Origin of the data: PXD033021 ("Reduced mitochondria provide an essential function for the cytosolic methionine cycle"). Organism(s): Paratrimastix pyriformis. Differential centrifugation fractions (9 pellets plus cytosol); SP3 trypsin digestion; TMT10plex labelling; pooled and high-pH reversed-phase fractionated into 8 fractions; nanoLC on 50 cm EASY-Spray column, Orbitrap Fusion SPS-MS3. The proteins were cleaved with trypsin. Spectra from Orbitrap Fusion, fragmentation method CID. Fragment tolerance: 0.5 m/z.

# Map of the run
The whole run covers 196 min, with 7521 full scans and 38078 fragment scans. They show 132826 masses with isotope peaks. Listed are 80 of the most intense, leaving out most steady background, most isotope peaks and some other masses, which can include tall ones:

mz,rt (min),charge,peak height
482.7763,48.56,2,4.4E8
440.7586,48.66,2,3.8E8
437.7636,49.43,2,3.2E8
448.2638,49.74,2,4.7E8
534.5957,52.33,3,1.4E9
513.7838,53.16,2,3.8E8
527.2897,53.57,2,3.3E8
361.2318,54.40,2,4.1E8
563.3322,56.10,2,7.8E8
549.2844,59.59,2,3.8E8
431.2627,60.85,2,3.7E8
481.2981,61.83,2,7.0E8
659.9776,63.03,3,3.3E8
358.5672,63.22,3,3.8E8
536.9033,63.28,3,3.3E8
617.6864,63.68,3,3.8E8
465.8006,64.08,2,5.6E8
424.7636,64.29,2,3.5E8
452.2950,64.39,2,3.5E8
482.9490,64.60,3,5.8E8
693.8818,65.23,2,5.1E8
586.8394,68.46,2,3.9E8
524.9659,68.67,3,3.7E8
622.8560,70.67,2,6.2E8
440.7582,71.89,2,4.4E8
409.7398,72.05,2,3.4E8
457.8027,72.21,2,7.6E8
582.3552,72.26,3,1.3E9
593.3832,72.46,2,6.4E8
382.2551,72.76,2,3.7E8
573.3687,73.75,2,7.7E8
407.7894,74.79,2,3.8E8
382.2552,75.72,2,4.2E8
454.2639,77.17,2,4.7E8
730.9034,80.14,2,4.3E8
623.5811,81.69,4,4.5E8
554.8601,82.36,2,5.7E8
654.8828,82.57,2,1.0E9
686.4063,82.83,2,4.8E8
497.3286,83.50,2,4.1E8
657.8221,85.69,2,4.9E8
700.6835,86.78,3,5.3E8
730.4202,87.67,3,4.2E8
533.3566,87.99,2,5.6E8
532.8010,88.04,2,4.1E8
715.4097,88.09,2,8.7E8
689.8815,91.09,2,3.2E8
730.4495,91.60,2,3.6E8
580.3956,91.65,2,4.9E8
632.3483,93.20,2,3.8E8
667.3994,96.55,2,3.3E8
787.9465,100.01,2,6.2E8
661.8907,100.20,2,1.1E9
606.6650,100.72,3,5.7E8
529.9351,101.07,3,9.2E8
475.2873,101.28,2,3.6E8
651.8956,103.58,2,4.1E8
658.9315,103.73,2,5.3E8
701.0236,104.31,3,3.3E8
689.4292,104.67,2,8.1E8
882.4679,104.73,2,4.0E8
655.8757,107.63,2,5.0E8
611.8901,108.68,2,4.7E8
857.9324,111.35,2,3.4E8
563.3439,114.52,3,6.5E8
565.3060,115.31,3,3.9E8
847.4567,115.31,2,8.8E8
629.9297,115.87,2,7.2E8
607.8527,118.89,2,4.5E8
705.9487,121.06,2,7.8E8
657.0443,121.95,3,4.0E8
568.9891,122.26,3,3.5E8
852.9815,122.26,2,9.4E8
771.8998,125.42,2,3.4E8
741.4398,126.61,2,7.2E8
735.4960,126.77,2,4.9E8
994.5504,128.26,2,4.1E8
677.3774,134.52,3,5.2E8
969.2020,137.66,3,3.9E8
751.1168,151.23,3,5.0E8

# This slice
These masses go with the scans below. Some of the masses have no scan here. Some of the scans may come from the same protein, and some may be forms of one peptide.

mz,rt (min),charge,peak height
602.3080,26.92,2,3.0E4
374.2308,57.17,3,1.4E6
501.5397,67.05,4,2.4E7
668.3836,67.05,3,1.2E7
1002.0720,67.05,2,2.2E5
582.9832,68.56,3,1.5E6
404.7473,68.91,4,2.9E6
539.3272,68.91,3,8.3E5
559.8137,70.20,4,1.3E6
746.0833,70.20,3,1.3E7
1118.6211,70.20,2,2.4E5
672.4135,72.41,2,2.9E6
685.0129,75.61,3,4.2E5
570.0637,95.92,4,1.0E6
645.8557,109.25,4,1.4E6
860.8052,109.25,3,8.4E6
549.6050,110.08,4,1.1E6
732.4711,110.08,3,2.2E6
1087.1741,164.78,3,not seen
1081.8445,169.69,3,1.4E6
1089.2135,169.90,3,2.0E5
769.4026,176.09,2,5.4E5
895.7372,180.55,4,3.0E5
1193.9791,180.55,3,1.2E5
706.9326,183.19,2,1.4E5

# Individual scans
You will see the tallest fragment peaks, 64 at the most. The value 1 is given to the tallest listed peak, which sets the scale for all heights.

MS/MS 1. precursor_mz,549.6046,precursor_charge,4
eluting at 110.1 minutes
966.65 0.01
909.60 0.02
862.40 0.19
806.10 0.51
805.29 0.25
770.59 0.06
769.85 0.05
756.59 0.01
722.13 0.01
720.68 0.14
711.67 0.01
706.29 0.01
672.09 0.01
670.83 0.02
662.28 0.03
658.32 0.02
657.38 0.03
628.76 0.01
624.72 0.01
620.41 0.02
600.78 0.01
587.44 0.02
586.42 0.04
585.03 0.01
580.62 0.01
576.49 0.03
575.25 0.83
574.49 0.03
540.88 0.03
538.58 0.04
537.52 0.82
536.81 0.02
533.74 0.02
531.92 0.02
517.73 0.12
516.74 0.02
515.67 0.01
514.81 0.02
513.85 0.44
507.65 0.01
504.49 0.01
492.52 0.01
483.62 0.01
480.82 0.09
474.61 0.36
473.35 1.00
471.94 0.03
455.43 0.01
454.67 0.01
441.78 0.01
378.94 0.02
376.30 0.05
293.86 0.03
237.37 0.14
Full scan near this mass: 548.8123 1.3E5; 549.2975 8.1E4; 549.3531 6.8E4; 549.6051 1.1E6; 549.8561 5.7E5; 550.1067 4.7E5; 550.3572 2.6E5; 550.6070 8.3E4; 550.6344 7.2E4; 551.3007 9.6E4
Explained peaks: 237.37 = y2^2, 293.86 = y3^2, 376.30 = y1, 471.94 = b4^2, 473.35 = y2, 586.42 = y3, 587.44 = y3 M+1, 657.38 = y4, 658.32 = y4 M+1, 670.83 = b8^2, 720.68 = b9^2, 769.85 = b10^2, 806.10 = y11^2, 862.40 = b12^2
Candidate sequences:
1) [TMT6plex]-IIEK[TMT6plex]PEATVVALPK[TMT6plex] - 99%

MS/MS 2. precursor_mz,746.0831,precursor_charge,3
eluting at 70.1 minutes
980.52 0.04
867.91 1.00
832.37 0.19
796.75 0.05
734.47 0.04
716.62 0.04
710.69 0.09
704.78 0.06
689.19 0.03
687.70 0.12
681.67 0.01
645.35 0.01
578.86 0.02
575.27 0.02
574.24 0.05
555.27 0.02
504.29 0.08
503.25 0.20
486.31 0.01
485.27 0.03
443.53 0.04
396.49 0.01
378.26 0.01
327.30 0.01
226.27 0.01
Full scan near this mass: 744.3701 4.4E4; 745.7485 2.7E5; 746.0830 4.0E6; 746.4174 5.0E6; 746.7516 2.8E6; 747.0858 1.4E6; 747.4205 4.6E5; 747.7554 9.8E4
Explained peaks: 443.53 = b5^2, 485.27 = y5-H2O, 486.31 = y5-H2O M+1, 503.25 = y5, 504.29 = y5 M+1, 574.24 = y6, 575.27 = y6 M+1, 645.35 = y7, 689.19 = b10^2, 832.37 = b13^2, 867.91 = b14^2, 980.52 = b16^2
Candidate sequences:
1) [TMT6plex]-K[TMT6plex]GVAAPPPAESQAAPQTSA - 90%

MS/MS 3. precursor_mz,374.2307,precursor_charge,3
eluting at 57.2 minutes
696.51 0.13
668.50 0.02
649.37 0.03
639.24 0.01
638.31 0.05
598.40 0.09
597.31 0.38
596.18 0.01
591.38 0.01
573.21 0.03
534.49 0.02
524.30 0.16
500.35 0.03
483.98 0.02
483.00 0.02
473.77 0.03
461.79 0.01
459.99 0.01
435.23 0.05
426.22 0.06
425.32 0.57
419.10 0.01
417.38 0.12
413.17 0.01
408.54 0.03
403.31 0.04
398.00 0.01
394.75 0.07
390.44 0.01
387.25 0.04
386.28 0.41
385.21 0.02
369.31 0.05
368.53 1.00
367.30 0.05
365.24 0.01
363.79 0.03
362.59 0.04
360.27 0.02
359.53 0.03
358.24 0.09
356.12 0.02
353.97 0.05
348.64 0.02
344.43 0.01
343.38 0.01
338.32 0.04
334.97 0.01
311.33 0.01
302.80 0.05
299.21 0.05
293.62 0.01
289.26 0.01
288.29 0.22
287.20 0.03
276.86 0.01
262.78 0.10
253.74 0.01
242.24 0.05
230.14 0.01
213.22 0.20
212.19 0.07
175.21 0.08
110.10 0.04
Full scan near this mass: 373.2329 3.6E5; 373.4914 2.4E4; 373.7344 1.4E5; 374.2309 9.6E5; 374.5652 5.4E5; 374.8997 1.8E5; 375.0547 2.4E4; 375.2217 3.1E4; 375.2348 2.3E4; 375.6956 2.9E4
Explained peaks: 110.10 = H immonium, 175.21 = y1, 213.22 = y3^2, 262.78 = y4^2, 287.20 = b1, 288.29 = y2, 299.21 = b4^2, 358.24 = a2, 386.28 = b2, 387.25 = b2 M+1, 417.38 = b6^2, 425.32 = y3, 426.22 = y3 M+1, 473.77 = b7^2, 524.30 = y4, 597.31 = b4, 598.40 = b4 M+1, 638.31 = y5, 639.24 = y5 M+1, 696.51 = b5
Candidate sequences:
1) [TMT6plex]-GVPNVHLR - 99%

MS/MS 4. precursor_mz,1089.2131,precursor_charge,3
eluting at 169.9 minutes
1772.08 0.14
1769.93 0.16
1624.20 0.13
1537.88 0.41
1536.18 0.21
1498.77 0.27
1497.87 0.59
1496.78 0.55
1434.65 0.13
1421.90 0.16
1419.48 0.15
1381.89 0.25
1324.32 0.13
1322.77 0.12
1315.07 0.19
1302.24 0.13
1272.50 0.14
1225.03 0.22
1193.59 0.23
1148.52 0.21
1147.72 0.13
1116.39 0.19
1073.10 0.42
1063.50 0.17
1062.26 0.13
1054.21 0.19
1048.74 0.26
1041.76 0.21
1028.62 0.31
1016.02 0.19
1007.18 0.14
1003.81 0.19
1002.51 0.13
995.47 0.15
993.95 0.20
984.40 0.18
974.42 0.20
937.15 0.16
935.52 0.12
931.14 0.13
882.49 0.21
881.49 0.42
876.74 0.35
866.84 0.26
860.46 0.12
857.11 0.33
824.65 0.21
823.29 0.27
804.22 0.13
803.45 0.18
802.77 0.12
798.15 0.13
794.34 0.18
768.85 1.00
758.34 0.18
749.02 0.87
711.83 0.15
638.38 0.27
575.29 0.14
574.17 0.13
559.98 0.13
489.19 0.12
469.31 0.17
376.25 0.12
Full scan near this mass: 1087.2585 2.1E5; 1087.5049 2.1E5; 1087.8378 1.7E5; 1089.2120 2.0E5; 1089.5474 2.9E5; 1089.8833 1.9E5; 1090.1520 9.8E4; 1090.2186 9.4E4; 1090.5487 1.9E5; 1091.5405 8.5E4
Explained peaks: 376.25 = y1, 638.38 = y3, 749.02 = y11^2, 794.34 = y5, 857.11 = y13-H2O^2, 876.74 = b13-H2O^2, 881.49 = y6, 882.49 = y6 M+1, 1028.62 = y7, 1147.72 = b8, 1496.78 = y11, 1497.87 = y11 M+1, 1769.93 = b13
Candidate sequences:
1) [TMT6plex]-ITWTAMDVM[Oxidation]QLSFPDQQFSGVFDK[TMT6plex] - 85%

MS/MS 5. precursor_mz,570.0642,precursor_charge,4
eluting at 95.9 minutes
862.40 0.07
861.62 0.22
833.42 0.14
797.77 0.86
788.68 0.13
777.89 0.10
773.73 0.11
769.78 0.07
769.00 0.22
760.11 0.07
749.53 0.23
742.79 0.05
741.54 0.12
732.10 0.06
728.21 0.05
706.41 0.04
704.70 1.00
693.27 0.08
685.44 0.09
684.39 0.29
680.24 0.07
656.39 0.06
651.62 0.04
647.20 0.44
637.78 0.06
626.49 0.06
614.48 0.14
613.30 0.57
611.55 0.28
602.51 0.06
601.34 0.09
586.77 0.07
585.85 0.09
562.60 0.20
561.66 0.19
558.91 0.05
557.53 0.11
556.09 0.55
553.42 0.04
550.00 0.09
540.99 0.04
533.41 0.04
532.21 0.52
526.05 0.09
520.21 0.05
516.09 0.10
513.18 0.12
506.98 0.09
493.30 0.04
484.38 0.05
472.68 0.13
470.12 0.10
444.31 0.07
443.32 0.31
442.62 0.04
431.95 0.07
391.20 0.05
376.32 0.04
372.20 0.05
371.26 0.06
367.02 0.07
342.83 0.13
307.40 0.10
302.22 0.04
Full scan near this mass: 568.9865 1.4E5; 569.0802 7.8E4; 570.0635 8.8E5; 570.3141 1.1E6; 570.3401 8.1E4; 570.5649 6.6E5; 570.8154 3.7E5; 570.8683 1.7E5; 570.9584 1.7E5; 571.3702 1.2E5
Explained peaks: 443.32 = b3, 444.31 = b3 M+1, 470.12 = y12^3, 513.18 = y13^3, 532.21 = y14^3, 556.09 = y15^3 or b4, 601.34 = y5, 611.55 = y10^2, 613.30 = b5, 614.48 = b5 M+1, 647.20 = y11^2, 684.39 = b6, 685.44 = b6 M+1, 704.70 = y12^2 or b13^2, 741.54 = b7, 769.00 = y13^2, 773.73 = b14^2, 797.77 = y14^2, 833.42 = y15^2, 861.62 = y16^2
Candidate sequences:
1) [TMT6plex]-AAALGAGEDAVRPHMEALLR - 99%

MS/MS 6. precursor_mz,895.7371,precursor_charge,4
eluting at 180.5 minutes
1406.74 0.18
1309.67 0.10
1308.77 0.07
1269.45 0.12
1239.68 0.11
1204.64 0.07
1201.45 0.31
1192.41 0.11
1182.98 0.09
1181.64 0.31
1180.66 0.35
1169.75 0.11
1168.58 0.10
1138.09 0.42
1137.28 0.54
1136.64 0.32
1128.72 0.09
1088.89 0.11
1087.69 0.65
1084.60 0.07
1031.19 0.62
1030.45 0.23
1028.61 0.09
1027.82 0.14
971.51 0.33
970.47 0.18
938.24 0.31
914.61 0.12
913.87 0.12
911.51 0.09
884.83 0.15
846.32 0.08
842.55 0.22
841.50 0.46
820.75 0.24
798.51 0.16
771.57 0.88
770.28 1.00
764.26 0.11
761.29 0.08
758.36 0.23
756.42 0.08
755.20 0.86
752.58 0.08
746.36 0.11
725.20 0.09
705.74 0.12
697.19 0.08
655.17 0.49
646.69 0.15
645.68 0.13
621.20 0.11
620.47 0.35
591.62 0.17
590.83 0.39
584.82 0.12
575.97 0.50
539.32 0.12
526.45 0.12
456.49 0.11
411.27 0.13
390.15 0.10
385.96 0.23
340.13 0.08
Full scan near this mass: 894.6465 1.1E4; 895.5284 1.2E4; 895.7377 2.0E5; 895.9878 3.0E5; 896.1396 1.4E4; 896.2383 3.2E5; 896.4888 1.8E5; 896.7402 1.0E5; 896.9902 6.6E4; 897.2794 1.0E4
Explained peaks: 385.96 = y8^2, 390.15 = y4, 590.83 = y12^2, 770.28 = y8, 798.51 = b6, 841.50 = y9, 911.51 = b7, 970.47 = y10, 1027.82 = y19^2, 1030.45 = b18^2, 1136.64 = b20^2, 1168.58 = b10, 1180.66 = y12, 1181.64 = y12 M+1, 1239.68 = b11, 1309.67 = b12-NH3
Candidate sequences:
1) [TMT6plex]-AANQALLGTVASTVLEQYIVQPLEAPPADSGAR - 90%

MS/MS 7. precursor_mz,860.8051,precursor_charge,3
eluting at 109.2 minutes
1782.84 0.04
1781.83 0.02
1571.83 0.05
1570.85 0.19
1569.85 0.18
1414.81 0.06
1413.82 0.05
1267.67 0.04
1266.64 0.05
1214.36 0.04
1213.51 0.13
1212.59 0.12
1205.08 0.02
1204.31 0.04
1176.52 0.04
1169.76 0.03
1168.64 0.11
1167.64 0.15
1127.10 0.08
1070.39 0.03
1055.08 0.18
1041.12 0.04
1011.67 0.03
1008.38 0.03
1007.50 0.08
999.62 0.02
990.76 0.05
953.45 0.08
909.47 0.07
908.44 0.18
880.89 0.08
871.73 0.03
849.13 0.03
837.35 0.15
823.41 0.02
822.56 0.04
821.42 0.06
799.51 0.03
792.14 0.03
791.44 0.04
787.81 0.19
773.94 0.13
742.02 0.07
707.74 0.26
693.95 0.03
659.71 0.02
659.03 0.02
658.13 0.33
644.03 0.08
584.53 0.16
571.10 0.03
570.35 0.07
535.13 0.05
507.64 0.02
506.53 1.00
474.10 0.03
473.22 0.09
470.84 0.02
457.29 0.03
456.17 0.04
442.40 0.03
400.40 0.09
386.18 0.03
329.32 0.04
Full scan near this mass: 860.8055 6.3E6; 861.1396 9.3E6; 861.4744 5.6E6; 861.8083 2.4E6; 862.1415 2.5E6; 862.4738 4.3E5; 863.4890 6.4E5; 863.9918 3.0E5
Explained peaks: 329.32 = b1, 400.40 = b3^2, 442.40 = b2, 456.17 = y4-NH3, 473.22 = y4, 474.10 = y4 M+1, 506.53 = b5^2, 535.13 = b6^2, 584.53 = y10^2 or b7^2, 658.13 = b8^2 or y6, 707.74 = b9^2 or y12^2, 787.81 = b10^2, 799.51 = b3, 821.42 = y7, 822.56 = y7 M+1, 837.35 = b11^2, 908.44 = y8, 909.47 = y8 M+1, 953.45 = b13-H2O^2 or b13-NH3^2, 990.76 = b14^2, 1007.50 = y9, 1008.38 = y9 M+1, 1011.67 = b5, 1055.08 = b15^2, 1070.39 = y17^2, 1167.64 = y10 or b7, 1266.64 = y11, 1267.67 = y11 M+1, 1569.85 = y14, 1570.85 = y14 M+1, 1781.83 = y16
Candidate sequences:
1) [TMT6plex]-VLK[TMT6plex]PDGVFVC[Carbamidomethyl]VSYGQPSNR - 99%

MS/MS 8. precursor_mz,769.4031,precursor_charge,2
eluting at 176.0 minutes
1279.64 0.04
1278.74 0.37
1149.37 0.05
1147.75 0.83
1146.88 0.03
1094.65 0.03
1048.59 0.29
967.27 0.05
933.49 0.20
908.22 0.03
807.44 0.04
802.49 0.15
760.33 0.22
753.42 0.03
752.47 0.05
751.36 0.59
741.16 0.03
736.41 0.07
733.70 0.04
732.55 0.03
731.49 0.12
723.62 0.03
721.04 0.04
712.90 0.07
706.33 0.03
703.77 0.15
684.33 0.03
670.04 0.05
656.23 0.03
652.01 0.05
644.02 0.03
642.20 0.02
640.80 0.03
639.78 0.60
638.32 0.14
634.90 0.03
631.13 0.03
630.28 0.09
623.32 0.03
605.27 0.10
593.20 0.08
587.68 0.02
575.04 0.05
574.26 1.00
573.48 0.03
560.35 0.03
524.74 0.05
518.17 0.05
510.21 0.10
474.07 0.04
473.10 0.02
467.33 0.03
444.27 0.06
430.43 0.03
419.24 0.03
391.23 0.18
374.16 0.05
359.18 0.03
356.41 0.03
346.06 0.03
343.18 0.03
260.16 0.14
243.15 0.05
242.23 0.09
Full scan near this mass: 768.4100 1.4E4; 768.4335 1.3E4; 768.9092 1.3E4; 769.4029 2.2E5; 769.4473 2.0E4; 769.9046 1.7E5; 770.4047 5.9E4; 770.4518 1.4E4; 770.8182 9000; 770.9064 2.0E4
Explained peaks: 242.23 = y2-H2O, 260.16 = y2, 343.18 = b1, 374.16 = y3-NH3, 391.23 = y3, 444.27 = b2, 605.27 = y5, 630.28 = b3, 631.13 = b3 M+1, 731.49 = b4, 732.55 = b4 M+1, 736.41 = y6, 760.33 = precursor-H2O^2, 802.49 = b5, 807.44 = y7, 933.49 = b6, 1048.59 = b7, 1094.65 = y9, 1147.75 = b8, 1278.74 = b9, 1279.64 = b9 M+1
Candidate sequences:
1) [TMT6plex]-ITWTAMDVMQL - 99%

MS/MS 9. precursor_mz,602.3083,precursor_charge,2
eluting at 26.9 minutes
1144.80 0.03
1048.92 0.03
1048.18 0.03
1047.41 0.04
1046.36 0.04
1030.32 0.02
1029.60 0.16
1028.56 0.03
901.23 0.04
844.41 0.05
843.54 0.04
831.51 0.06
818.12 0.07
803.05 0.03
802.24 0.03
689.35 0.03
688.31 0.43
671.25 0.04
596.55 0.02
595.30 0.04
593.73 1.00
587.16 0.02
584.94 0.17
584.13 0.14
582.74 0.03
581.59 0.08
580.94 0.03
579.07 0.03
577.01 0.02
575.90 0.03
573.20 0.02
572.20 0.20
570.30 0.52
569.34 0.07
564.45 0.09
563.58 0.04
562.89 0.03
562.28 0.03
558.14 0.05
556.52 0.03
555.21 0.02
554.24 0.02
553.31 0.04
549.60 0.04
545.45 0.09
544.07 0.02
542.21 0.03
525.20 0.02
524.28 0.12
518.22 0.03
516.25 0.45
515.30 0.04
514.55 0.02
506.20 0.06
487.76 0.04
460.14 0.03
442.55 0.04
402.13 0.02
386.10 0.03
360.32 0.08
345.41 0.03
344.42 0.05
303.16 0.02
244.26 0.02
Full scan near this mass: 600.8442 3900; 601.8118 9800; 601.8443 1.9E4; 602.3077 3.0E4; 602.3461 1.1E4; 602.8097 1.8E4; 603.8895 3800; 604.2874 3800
Explained peaks: 244.26 = b2, 303.16 = y2, 402.13 = y3, 460.14 = b4, 516.25 = y4, 524.28 = y9^2, 671.25 = b6-NH3, 688.31 = b6, 689.35 = b6 M+1, 802.24 = b7, 831.51 = y7, 1029.60 = b9
Candidate sequences:
1) RSESLDNVQR - 99%

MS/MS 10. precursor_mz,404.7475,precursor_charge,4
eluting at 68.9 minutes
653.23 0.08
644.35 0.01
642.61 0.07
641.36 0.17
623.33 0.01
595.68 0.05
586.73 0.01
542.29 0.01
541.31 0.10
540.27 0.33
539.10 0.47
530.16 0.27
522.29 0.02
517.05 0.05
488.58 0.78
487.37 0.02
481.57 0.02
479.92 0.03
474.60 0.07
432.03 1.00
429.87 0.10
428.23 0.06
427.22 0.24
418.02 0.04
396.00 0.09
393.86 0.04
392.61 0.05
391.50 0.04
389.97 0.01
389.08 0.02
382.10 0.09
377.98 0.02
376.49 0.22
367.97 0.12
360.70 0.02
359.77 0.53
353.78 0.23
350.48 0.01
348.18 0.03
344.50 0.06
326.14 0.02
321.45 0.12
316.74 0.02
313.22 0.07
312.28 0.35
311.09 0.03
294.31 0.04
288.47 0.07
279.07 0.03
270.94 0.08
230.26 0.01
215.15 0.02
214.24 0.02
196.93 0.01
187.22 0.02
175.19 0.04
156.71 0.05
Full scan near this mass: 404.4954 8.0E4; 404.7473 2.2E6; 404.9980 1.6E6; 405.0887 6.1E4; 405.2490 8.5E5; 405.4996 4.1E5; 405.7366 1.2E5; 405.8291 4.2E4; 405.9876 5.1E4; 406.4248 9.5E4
Explained peaks: 175.19 = y1, 270.94 = y4^2, 312.28 = y2, 321.45 = y5^2, 367.97 = b2^2, 377.98 = y6^2, 427.22 = y3, 428.23 = y3 M+1, 432.03 = b3^2, 488.58 = b4^2, 539.10 = b5^2, 641.36 = y5, 653.23 = b7^2
Candidate sequences:
1) [TMT6plex]-K[TMT6plex]FQITIDHR - 99%

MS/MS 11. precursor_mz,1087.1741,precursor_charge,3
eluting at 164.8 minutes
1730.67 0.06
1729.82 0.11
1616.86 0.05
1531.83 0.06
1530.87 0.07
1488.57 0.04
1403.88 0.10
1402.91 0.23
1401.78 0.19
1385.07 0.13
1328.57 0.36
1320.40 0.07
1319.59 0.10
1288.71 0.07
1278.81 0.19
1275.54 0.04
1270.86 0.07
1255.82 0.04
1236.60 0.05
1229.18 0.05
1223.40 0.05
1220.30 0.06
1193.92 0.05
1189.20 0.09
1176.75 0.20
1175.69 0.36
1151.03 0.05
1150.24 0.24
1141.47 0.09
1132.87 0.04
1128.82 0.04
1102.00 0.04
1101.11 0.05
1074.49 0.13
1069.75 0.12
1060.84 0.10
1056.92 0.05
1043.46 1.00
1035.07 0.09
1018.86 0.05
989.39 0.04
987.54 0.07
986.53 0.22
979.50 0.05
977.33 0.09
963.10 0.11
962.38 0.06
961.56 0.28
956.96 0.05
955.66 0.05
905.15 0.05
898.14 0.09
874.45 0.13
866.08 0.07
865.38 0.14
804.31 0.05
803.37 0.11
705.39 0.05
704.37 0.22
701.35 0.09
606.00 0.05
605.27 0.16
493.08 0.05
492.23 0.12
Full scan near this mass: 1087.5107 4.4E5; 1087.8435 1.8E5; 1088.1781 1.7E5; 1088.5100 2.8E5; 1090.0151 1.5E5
Explained peaks: 492.23 = y4, 493.08 = y4 M+1, 605.27 = y5, 704.37 = y6, 705.39 = y6 M+1, 803.37 = y7, 804.31 = y7 M+1, 865.38 = b13^2, 874.45 = y8, 961.56 = y9, 962.38 = y9 M+1, 986.53 = b15^2, 1060.84 = y10, 1150.24 = b18^2, 1175.69 = y11, 1176.75 = y11 M+1, 1220.30 = b20-H2O^2, 1229.18 = b20^2, 1236.60 = b9-H2O, 1270.86 = y12-H2O, 1278.81 = b21^2, 1288.71 = y12, 1328.57 = b22^2, 1385.07 = b23^2, 1401.78 = b10, 1402.91 = y13, 1403.88 = y13 M+1, 1488.57 = b11, 1530.87 = y14, 1531.83 = y14 M+1, 1616.86 = b12, 1729.82 = b13, 1730.67 = b13 M+1
Candidate sequences:
1) [TMT6plex]-MTEDM[Oxidation]NDDGFSQIQNIDVSAVVIDAMR - 60%
2) [TMT6plex]-M[Oxidation]TEDMNDDGFSQIQNIDVSAVVIDAMR - 40%

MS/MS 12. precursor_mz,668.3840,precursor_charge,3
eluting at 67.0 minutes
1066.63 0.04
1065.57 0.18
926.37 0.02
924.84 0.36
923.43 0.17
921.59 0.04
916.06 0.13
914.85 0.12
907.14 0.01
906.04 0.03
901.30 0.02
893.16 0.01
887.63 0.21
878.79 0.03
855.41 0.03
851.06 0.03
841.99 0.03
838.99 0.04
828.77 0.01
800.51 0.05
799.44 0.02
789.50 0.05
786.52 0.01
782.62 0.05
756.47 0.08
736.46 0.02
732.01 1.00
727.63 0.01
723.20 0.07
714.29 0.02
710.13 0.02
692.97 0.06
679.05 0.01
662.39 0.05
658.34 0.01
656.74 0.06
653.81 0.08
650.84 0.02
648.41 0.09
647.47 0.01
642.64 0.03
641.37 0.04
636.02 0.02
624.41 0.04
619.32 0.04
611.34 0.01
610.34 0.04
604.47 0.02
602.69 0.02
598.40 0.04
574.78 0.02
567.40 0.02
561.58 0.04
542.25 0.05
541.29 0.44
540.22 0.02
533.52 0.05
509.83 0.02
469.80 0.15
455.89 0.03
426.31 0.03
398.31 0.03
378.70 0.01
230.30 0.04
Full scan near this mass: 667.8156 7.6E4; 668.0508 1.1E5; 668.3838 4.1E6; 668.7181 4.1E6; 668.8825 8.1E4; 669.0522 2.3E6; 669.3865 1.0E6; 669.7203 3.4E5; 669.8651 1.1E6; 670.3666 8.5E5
Explained peaks: 398.31 = a2, 426.31 = b2, 469.80 = b7^2, 533.52 = y9^2, 541.29 = b3, 542.25 = b3 M+1, 598.40 = b4, 619.32 = y5, 624.41 = b10^2, 641.37 = a5, 692.97 = b11^2, 732.01 = y13^2, 736.46 = b12^2, 756.47 = y6, 782.62 = b6, 789.50 = y14^2, 800.51 = b13^2, 838.99 = y15^2, 851.06 = b14^2, 855.41 = y7, 914.85 = b15^2, 921.59 = b7-NH3, 1065.57 = y9, 1066.63 = y9 M+1
Candidate sequences:
1) [TMT6plex]-PVDGALRPLVHSQTQR - 99%

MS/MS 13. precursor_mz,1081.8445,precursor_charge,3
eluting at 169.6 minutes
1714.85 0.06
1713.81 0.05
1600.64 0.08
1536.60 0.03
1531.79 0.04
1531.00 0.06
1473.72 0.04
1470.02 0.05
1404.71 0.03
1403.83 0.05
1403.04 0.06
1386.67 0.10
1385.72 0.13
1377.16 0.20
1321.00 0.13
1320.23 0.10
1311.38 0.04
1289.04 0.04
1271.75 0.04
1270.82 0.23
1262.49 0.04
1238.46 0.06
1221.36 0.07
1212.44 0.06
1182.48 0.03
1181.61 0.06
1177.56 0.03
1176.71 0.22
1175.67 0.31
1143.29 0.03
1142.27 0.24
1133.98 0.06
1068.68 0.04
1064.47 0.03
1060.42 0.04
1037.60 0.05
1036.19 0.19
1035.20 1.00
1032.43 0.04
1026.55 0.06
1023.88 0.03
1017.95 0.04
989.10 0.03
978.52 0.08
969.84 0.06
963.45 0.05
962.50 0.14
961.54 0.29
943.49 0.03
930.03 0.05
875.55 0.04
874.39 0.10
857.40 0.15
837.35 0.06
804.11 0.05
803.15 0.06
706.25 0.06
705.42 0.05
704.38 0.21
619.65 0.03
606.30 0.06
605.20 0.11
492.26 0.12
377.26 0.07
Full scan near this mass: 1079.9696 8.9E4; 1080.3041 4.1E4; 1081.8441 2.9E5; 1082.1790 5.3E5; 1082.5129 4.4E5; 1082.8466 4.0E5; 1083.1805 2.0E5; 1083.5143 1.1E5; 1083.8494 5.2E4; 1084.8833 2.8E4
Explained peaks: 377.26 = y3, 492.26 = y4, 605.20 = y5, 606.30 = y5 M+1, 704.38 = y6, 705.42 = y6 M+1, 706.25 = b4, 837.35 = b5, 857.40 = b13^2, 874.39 = y8, 875.55 = y8 M+1, 930.03 = y17^2, 943.49 = y9-H2O, 961.54 = y9, 962.50 = y9 M+1, 978.52 = b15^2, 1035.20 = b16^2, 1142.27 = b18^2, 1175.67 = y11, 1176.71 = y11 M+1, 1181.61 = b8, 1182.48 = b8 M+1, 1238.46 = b9, 1270.82 = b21^2, 1320.23 = b22^2, 1385.72 = y13-NH3 or b10, 1600.64 = b12, 1713.81 = b13
Candidate sequences:
1) [TMT6plex]-MTEDMNDDGFSQIQNIDVSAVVIDAMR - 99%

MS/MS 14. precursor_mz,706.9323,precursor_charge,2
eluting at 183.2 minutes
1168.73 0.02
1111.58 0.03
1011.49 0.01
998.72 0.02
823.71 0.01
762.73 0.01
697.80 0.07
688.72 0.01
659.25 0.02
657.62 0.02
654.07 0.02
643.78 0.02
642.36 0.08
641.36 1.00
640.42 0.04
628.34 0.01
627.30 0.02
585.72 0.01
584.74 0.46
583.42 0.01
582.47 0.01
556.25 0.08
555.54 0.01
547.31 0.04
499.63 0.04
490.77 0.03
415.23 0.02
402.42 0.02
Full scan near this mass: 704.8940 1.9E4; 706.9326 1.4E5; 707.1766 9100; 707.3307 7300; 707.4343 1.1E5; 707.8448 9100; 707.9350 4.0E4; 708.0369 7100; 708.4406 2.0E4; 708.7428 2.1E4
Explained peaks: 697.80 = precursor-H2O^2, 998.72 = b8, 1111.58 = b9, 1168.73 = b10
Candidate sequences:
1) [TMT6plex]-TAPELGSLLGIL - 90%

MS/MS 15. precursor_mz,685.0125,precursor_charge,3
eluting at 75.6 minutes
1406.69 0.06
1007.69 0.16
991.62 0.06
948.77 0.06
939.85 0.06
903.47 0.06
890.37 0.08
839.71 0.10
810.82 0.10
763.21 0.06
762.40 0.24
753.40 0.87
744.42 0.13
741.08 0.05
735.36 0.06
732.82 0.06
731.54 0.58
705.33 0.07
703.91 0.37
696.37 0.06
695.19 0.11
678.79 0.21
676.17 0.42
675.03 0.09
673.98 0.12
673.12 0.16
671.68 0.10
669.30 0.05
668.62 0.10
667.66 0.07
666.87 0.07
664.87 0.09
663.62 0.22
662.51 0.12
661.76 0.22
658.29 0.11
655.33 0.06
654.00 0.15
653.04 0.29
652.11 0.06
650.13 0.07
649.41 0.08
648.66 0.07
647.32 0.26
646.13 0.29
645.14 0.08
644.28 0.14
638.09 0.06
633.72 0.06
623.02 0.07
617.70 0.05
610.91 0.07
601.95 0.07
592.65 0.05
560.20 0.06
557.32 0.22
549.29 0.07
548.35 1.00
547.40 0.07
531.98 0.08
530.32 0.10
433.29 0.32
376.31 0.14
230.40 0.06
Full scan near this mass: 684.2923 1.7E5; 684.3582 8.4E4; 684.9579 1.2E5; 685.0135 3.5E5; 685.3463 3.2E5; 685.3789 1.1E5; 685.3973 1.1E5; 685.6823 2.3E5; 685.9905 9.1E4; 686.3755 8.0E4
Explained peaks: 376.31 = y1, 433.29 = y2, 530.32 = y3-H2O, 531.98 = y8^2, 548.35 = y3, 549.29 = y3 M+1, 557.32 = b4, 601.95 = b10-H2O^2, 610.91 = b10^2, 644.28 = b5, 646.13 = b11^2, 653.04 = y10-H2O^2, 661.76 = y10^2, 703.91 = b12^2, 705.33 = y11^2, 731.54 = b6, 744.42 = y5-H2O or b13-H2O^2, 753.40 = b13^2, 762.40 = y5, 763.21 = y5 M+1, 810.82 = b14^2, 839.71 = b15^2, 991.62 = b8, 1406.69 = b12
Candidate sequences:
1) [TMT6plex]-GGNVSSPYNDADVDGK[TMT6plex] - 99%

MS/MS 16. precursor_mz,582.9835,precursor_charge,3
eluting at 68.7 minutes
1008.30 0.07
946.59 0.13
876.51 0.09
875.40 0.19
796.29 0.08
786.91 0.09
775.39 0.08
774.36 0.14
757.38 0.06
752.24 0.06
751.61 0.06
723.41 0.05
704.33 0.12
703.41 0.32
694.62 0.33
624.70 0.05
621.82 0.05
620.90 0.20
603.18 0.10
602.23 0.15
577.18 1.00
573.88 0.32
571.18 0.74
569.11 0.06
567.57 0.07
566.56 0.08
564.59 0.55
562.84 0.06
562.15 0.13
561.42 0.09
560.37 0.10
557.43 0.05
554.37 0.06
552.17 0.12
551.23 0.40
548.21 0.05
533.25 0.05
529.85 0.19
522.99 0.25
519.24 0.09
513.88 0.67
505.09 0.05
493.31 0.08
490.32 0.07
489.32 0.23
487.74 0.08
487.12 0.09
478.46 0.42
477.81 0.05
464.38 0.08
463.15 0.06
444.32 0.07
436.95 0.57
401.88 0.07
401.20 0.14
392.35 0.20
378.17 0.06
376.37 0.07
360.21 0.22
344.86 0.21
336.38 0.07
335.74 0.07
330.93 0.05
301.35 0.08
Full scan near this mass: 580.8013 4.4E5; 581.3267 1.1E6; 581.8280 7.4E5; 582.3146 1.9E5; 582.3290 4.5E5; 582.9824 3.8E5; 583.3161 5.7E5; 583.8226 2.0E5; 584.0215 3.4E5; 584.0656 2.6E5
Explained peaks: 301.35 = b3^2, 344.86 = b4^2, 360.21 = y4, 401.20 = b5^2, 436.95 = b6^2, 464.38 = b2, 478.46 = b7-H2O^2, 487.12 = b7^2, 489.32 = y5, 490.32 = y5 M+1, 513.88 = b8-H2O^2, 522.99 = b8^2, 577.18 = precursor-H2O^3, 602.23 = y6, 620.90 = b10-H2O^2, 694.62 = b11^2, 703.41 = y7, 704.33 = y7 M+1, 751.61 = b13^2, 774.36 = y8, 775.39 = y8 M+1, 786.91 = b14^2, 875.40 = y9, 876.51 = y9 M+1, 946.59 = y10
Candidate sequences:
1) [TMT6plex]-YAHSLATATLEGGAR - 99%

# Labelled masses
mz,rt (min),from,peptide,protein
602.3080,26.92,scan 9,RSESLDNVQR,60S ribosomal protein L13 (A0ABQ8UEC2)
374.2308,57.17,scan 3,[TMT6plex]-GVPNVHLR,60S ribosomal protein L13 (A0ABQ8UEC2)
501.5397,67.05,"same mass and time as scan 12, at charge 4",[TMT6plex]-PVDGALRPLVHSQTQR,60S ribosomal protein L13 (A0ABQ8UEC2)
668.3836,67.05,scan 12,[TMT6plex]-PVDGALRPLVHSQTQR,60S ribosomal protein L13 (A0ABQ8UEC2)
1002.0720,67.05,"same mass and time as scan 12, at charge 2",[TMT6plex]-PVDGALRPLVHSQTQR,60S ribosomal protein L13 (A0ABQ8UEC2)
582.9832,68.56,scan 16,[TMT6plex]-YAHSLATATLEGGAR,Nuclear pore complex protein Nup85 (A0ABQ8UMD2)
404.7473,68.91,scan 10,[TMT6plex]-K[TMT6plex]FQITIDHR,60S ribosomal protein L13 (A0ABQ8UEC2)
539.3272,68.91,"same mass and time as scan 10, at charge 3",[TMT6plex]-K[TMT6plex]FQITIDHR,60S ribosomal protein L13 (A0ABQ8UEC2)
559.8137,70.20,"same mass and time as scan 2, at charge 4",[TMT6plex]-K[TMT6plex]GVAAPPPAESQAAPQTSA,Methyltransferase type 11 domain-containing protein (A0ABQ8UF84)
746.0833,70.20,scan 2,[TMT6plex]-K[TMT6plex]GVAAPPPAESQAAPQTSA,Methyltransferase type 11 domain-containing protein (A0ABQ8UF84)
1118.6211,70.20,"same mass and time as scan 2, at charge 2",[TMT6plex]-K[TMT6plex]GVAAPPPAESQAAPQTSA,Methyltransferase type 11 domain-containing protein (A0ABQ8UF84)
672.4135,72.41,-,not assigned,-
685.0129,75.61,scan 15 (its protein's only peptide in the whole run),[TMT6plex]-GGNVSSPYNDADVDGK[TMT6plex],Uncharacterized protein (A0ABQ8UPZ4) (rests on one peptide)
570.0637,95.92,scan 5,[TMT6plex]-AAALGAGEDAVRPHMEALLR,Nuclear pore complex protein Nup85 (A0ABQ8UMD2)
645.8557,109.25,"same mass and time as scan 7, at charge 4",[TMT6plex]-VLK[TMT6plex]PDGVFVC[Carbamidomethyl]VSYGQPSNR,Methyltransferase type 11 domain-containing protein (A0ABQ8UF84)
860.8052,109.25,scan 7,[TMT6plex]-VLK[TMT6plex]PDGVFVC[Carbamidomethyl]VSYGQPSNR,Methyltransferase type 11 domain-containing protein (A0ABQ8UF84)
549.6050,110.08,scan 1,[TMT6plex]-IIEK[TMT6plex]PEATVVALPK[TMT6plex],60S ribosomal protein L13 (A0ABQ8UEC2)
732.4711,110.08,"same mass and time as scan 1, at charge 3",[TMT6plex]-IIEK[TMT6plex]PEATVVALPK[TMT6plex],60S ribosomal protein L13 (A0ABQ8UEC2)
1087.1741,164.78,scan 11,[TMT6plex]-MTEDM[Oxidation]NDDGFSQIQNIDVSAVVIDAMR (site uncertain),Methyltransferase type 11 domain-containing protein (A0ABQ8UF84)
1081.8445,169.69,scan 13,[TMT6plex]-MTEDMNDDGFSQIQNIDVSAVVIDAMR,Methyltransferase type 11 domain-containing protein (A0ABQ8UF84)
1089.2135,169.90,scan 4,[TMT6plex]-ITWTAMDVM[Oxidation]QLSFPDQQFSGVFDK[TMT6plex],Methyltransferase type 11 domain-containing protein (A0ABQ8UF84)
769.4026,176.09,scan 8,[TMT6plex]-ITWTAMDVMQL,Methyltransferase type 11 domain-containing protein (A0ABQ8UF84)
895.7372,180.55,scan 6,[TMT6plex]-AANQALLGTVASTVLEQYIVQPLEAPPADSGAR,Nuclear pore complex protein Nup85 (A0ABQ8UMD2)
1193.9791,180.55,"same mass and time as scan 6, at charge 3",[TMT6plex]-AANQALLGTVASTVLEQYIVQPLEAPPADSGAR,Nuclear pore complex protein Nup85 (A0ABQ8UMD2)
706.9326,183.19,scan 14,[TMT6plex]-TAPELGSLLGIL,Nuclear pore complex protein Nup85 (A0ABQ8UMD2)

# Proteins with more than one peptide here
- Scans 1, 3, 9, 10 and 12: 5 peptides of 60S ribosomal protein L13 (PAPYR_9281, A0ABQ8UEC2). These scans cover residues 7-14, 49-64, 92-100, 102-111 and 119-132 of its 150 residues.
- Scans 2, 4, 7, 8, 11 and 13: 5 peptides of Methyltransferase type 11 domain-containing protein (PAPYR_6439, A0ABQ8UF84). These scans cover residues 55-81, 90-113, 139-157 and 199-217 of its 217 residues.
- Scans 5, 6, 14 and 16: 4 peptides of Nuclear pore complex protein Nup85 (PAPYR_4953, A0ABQ8UMD2). These scans cover residues 230-241, 392-406, 419-438 and 492-524 of its 765 residues.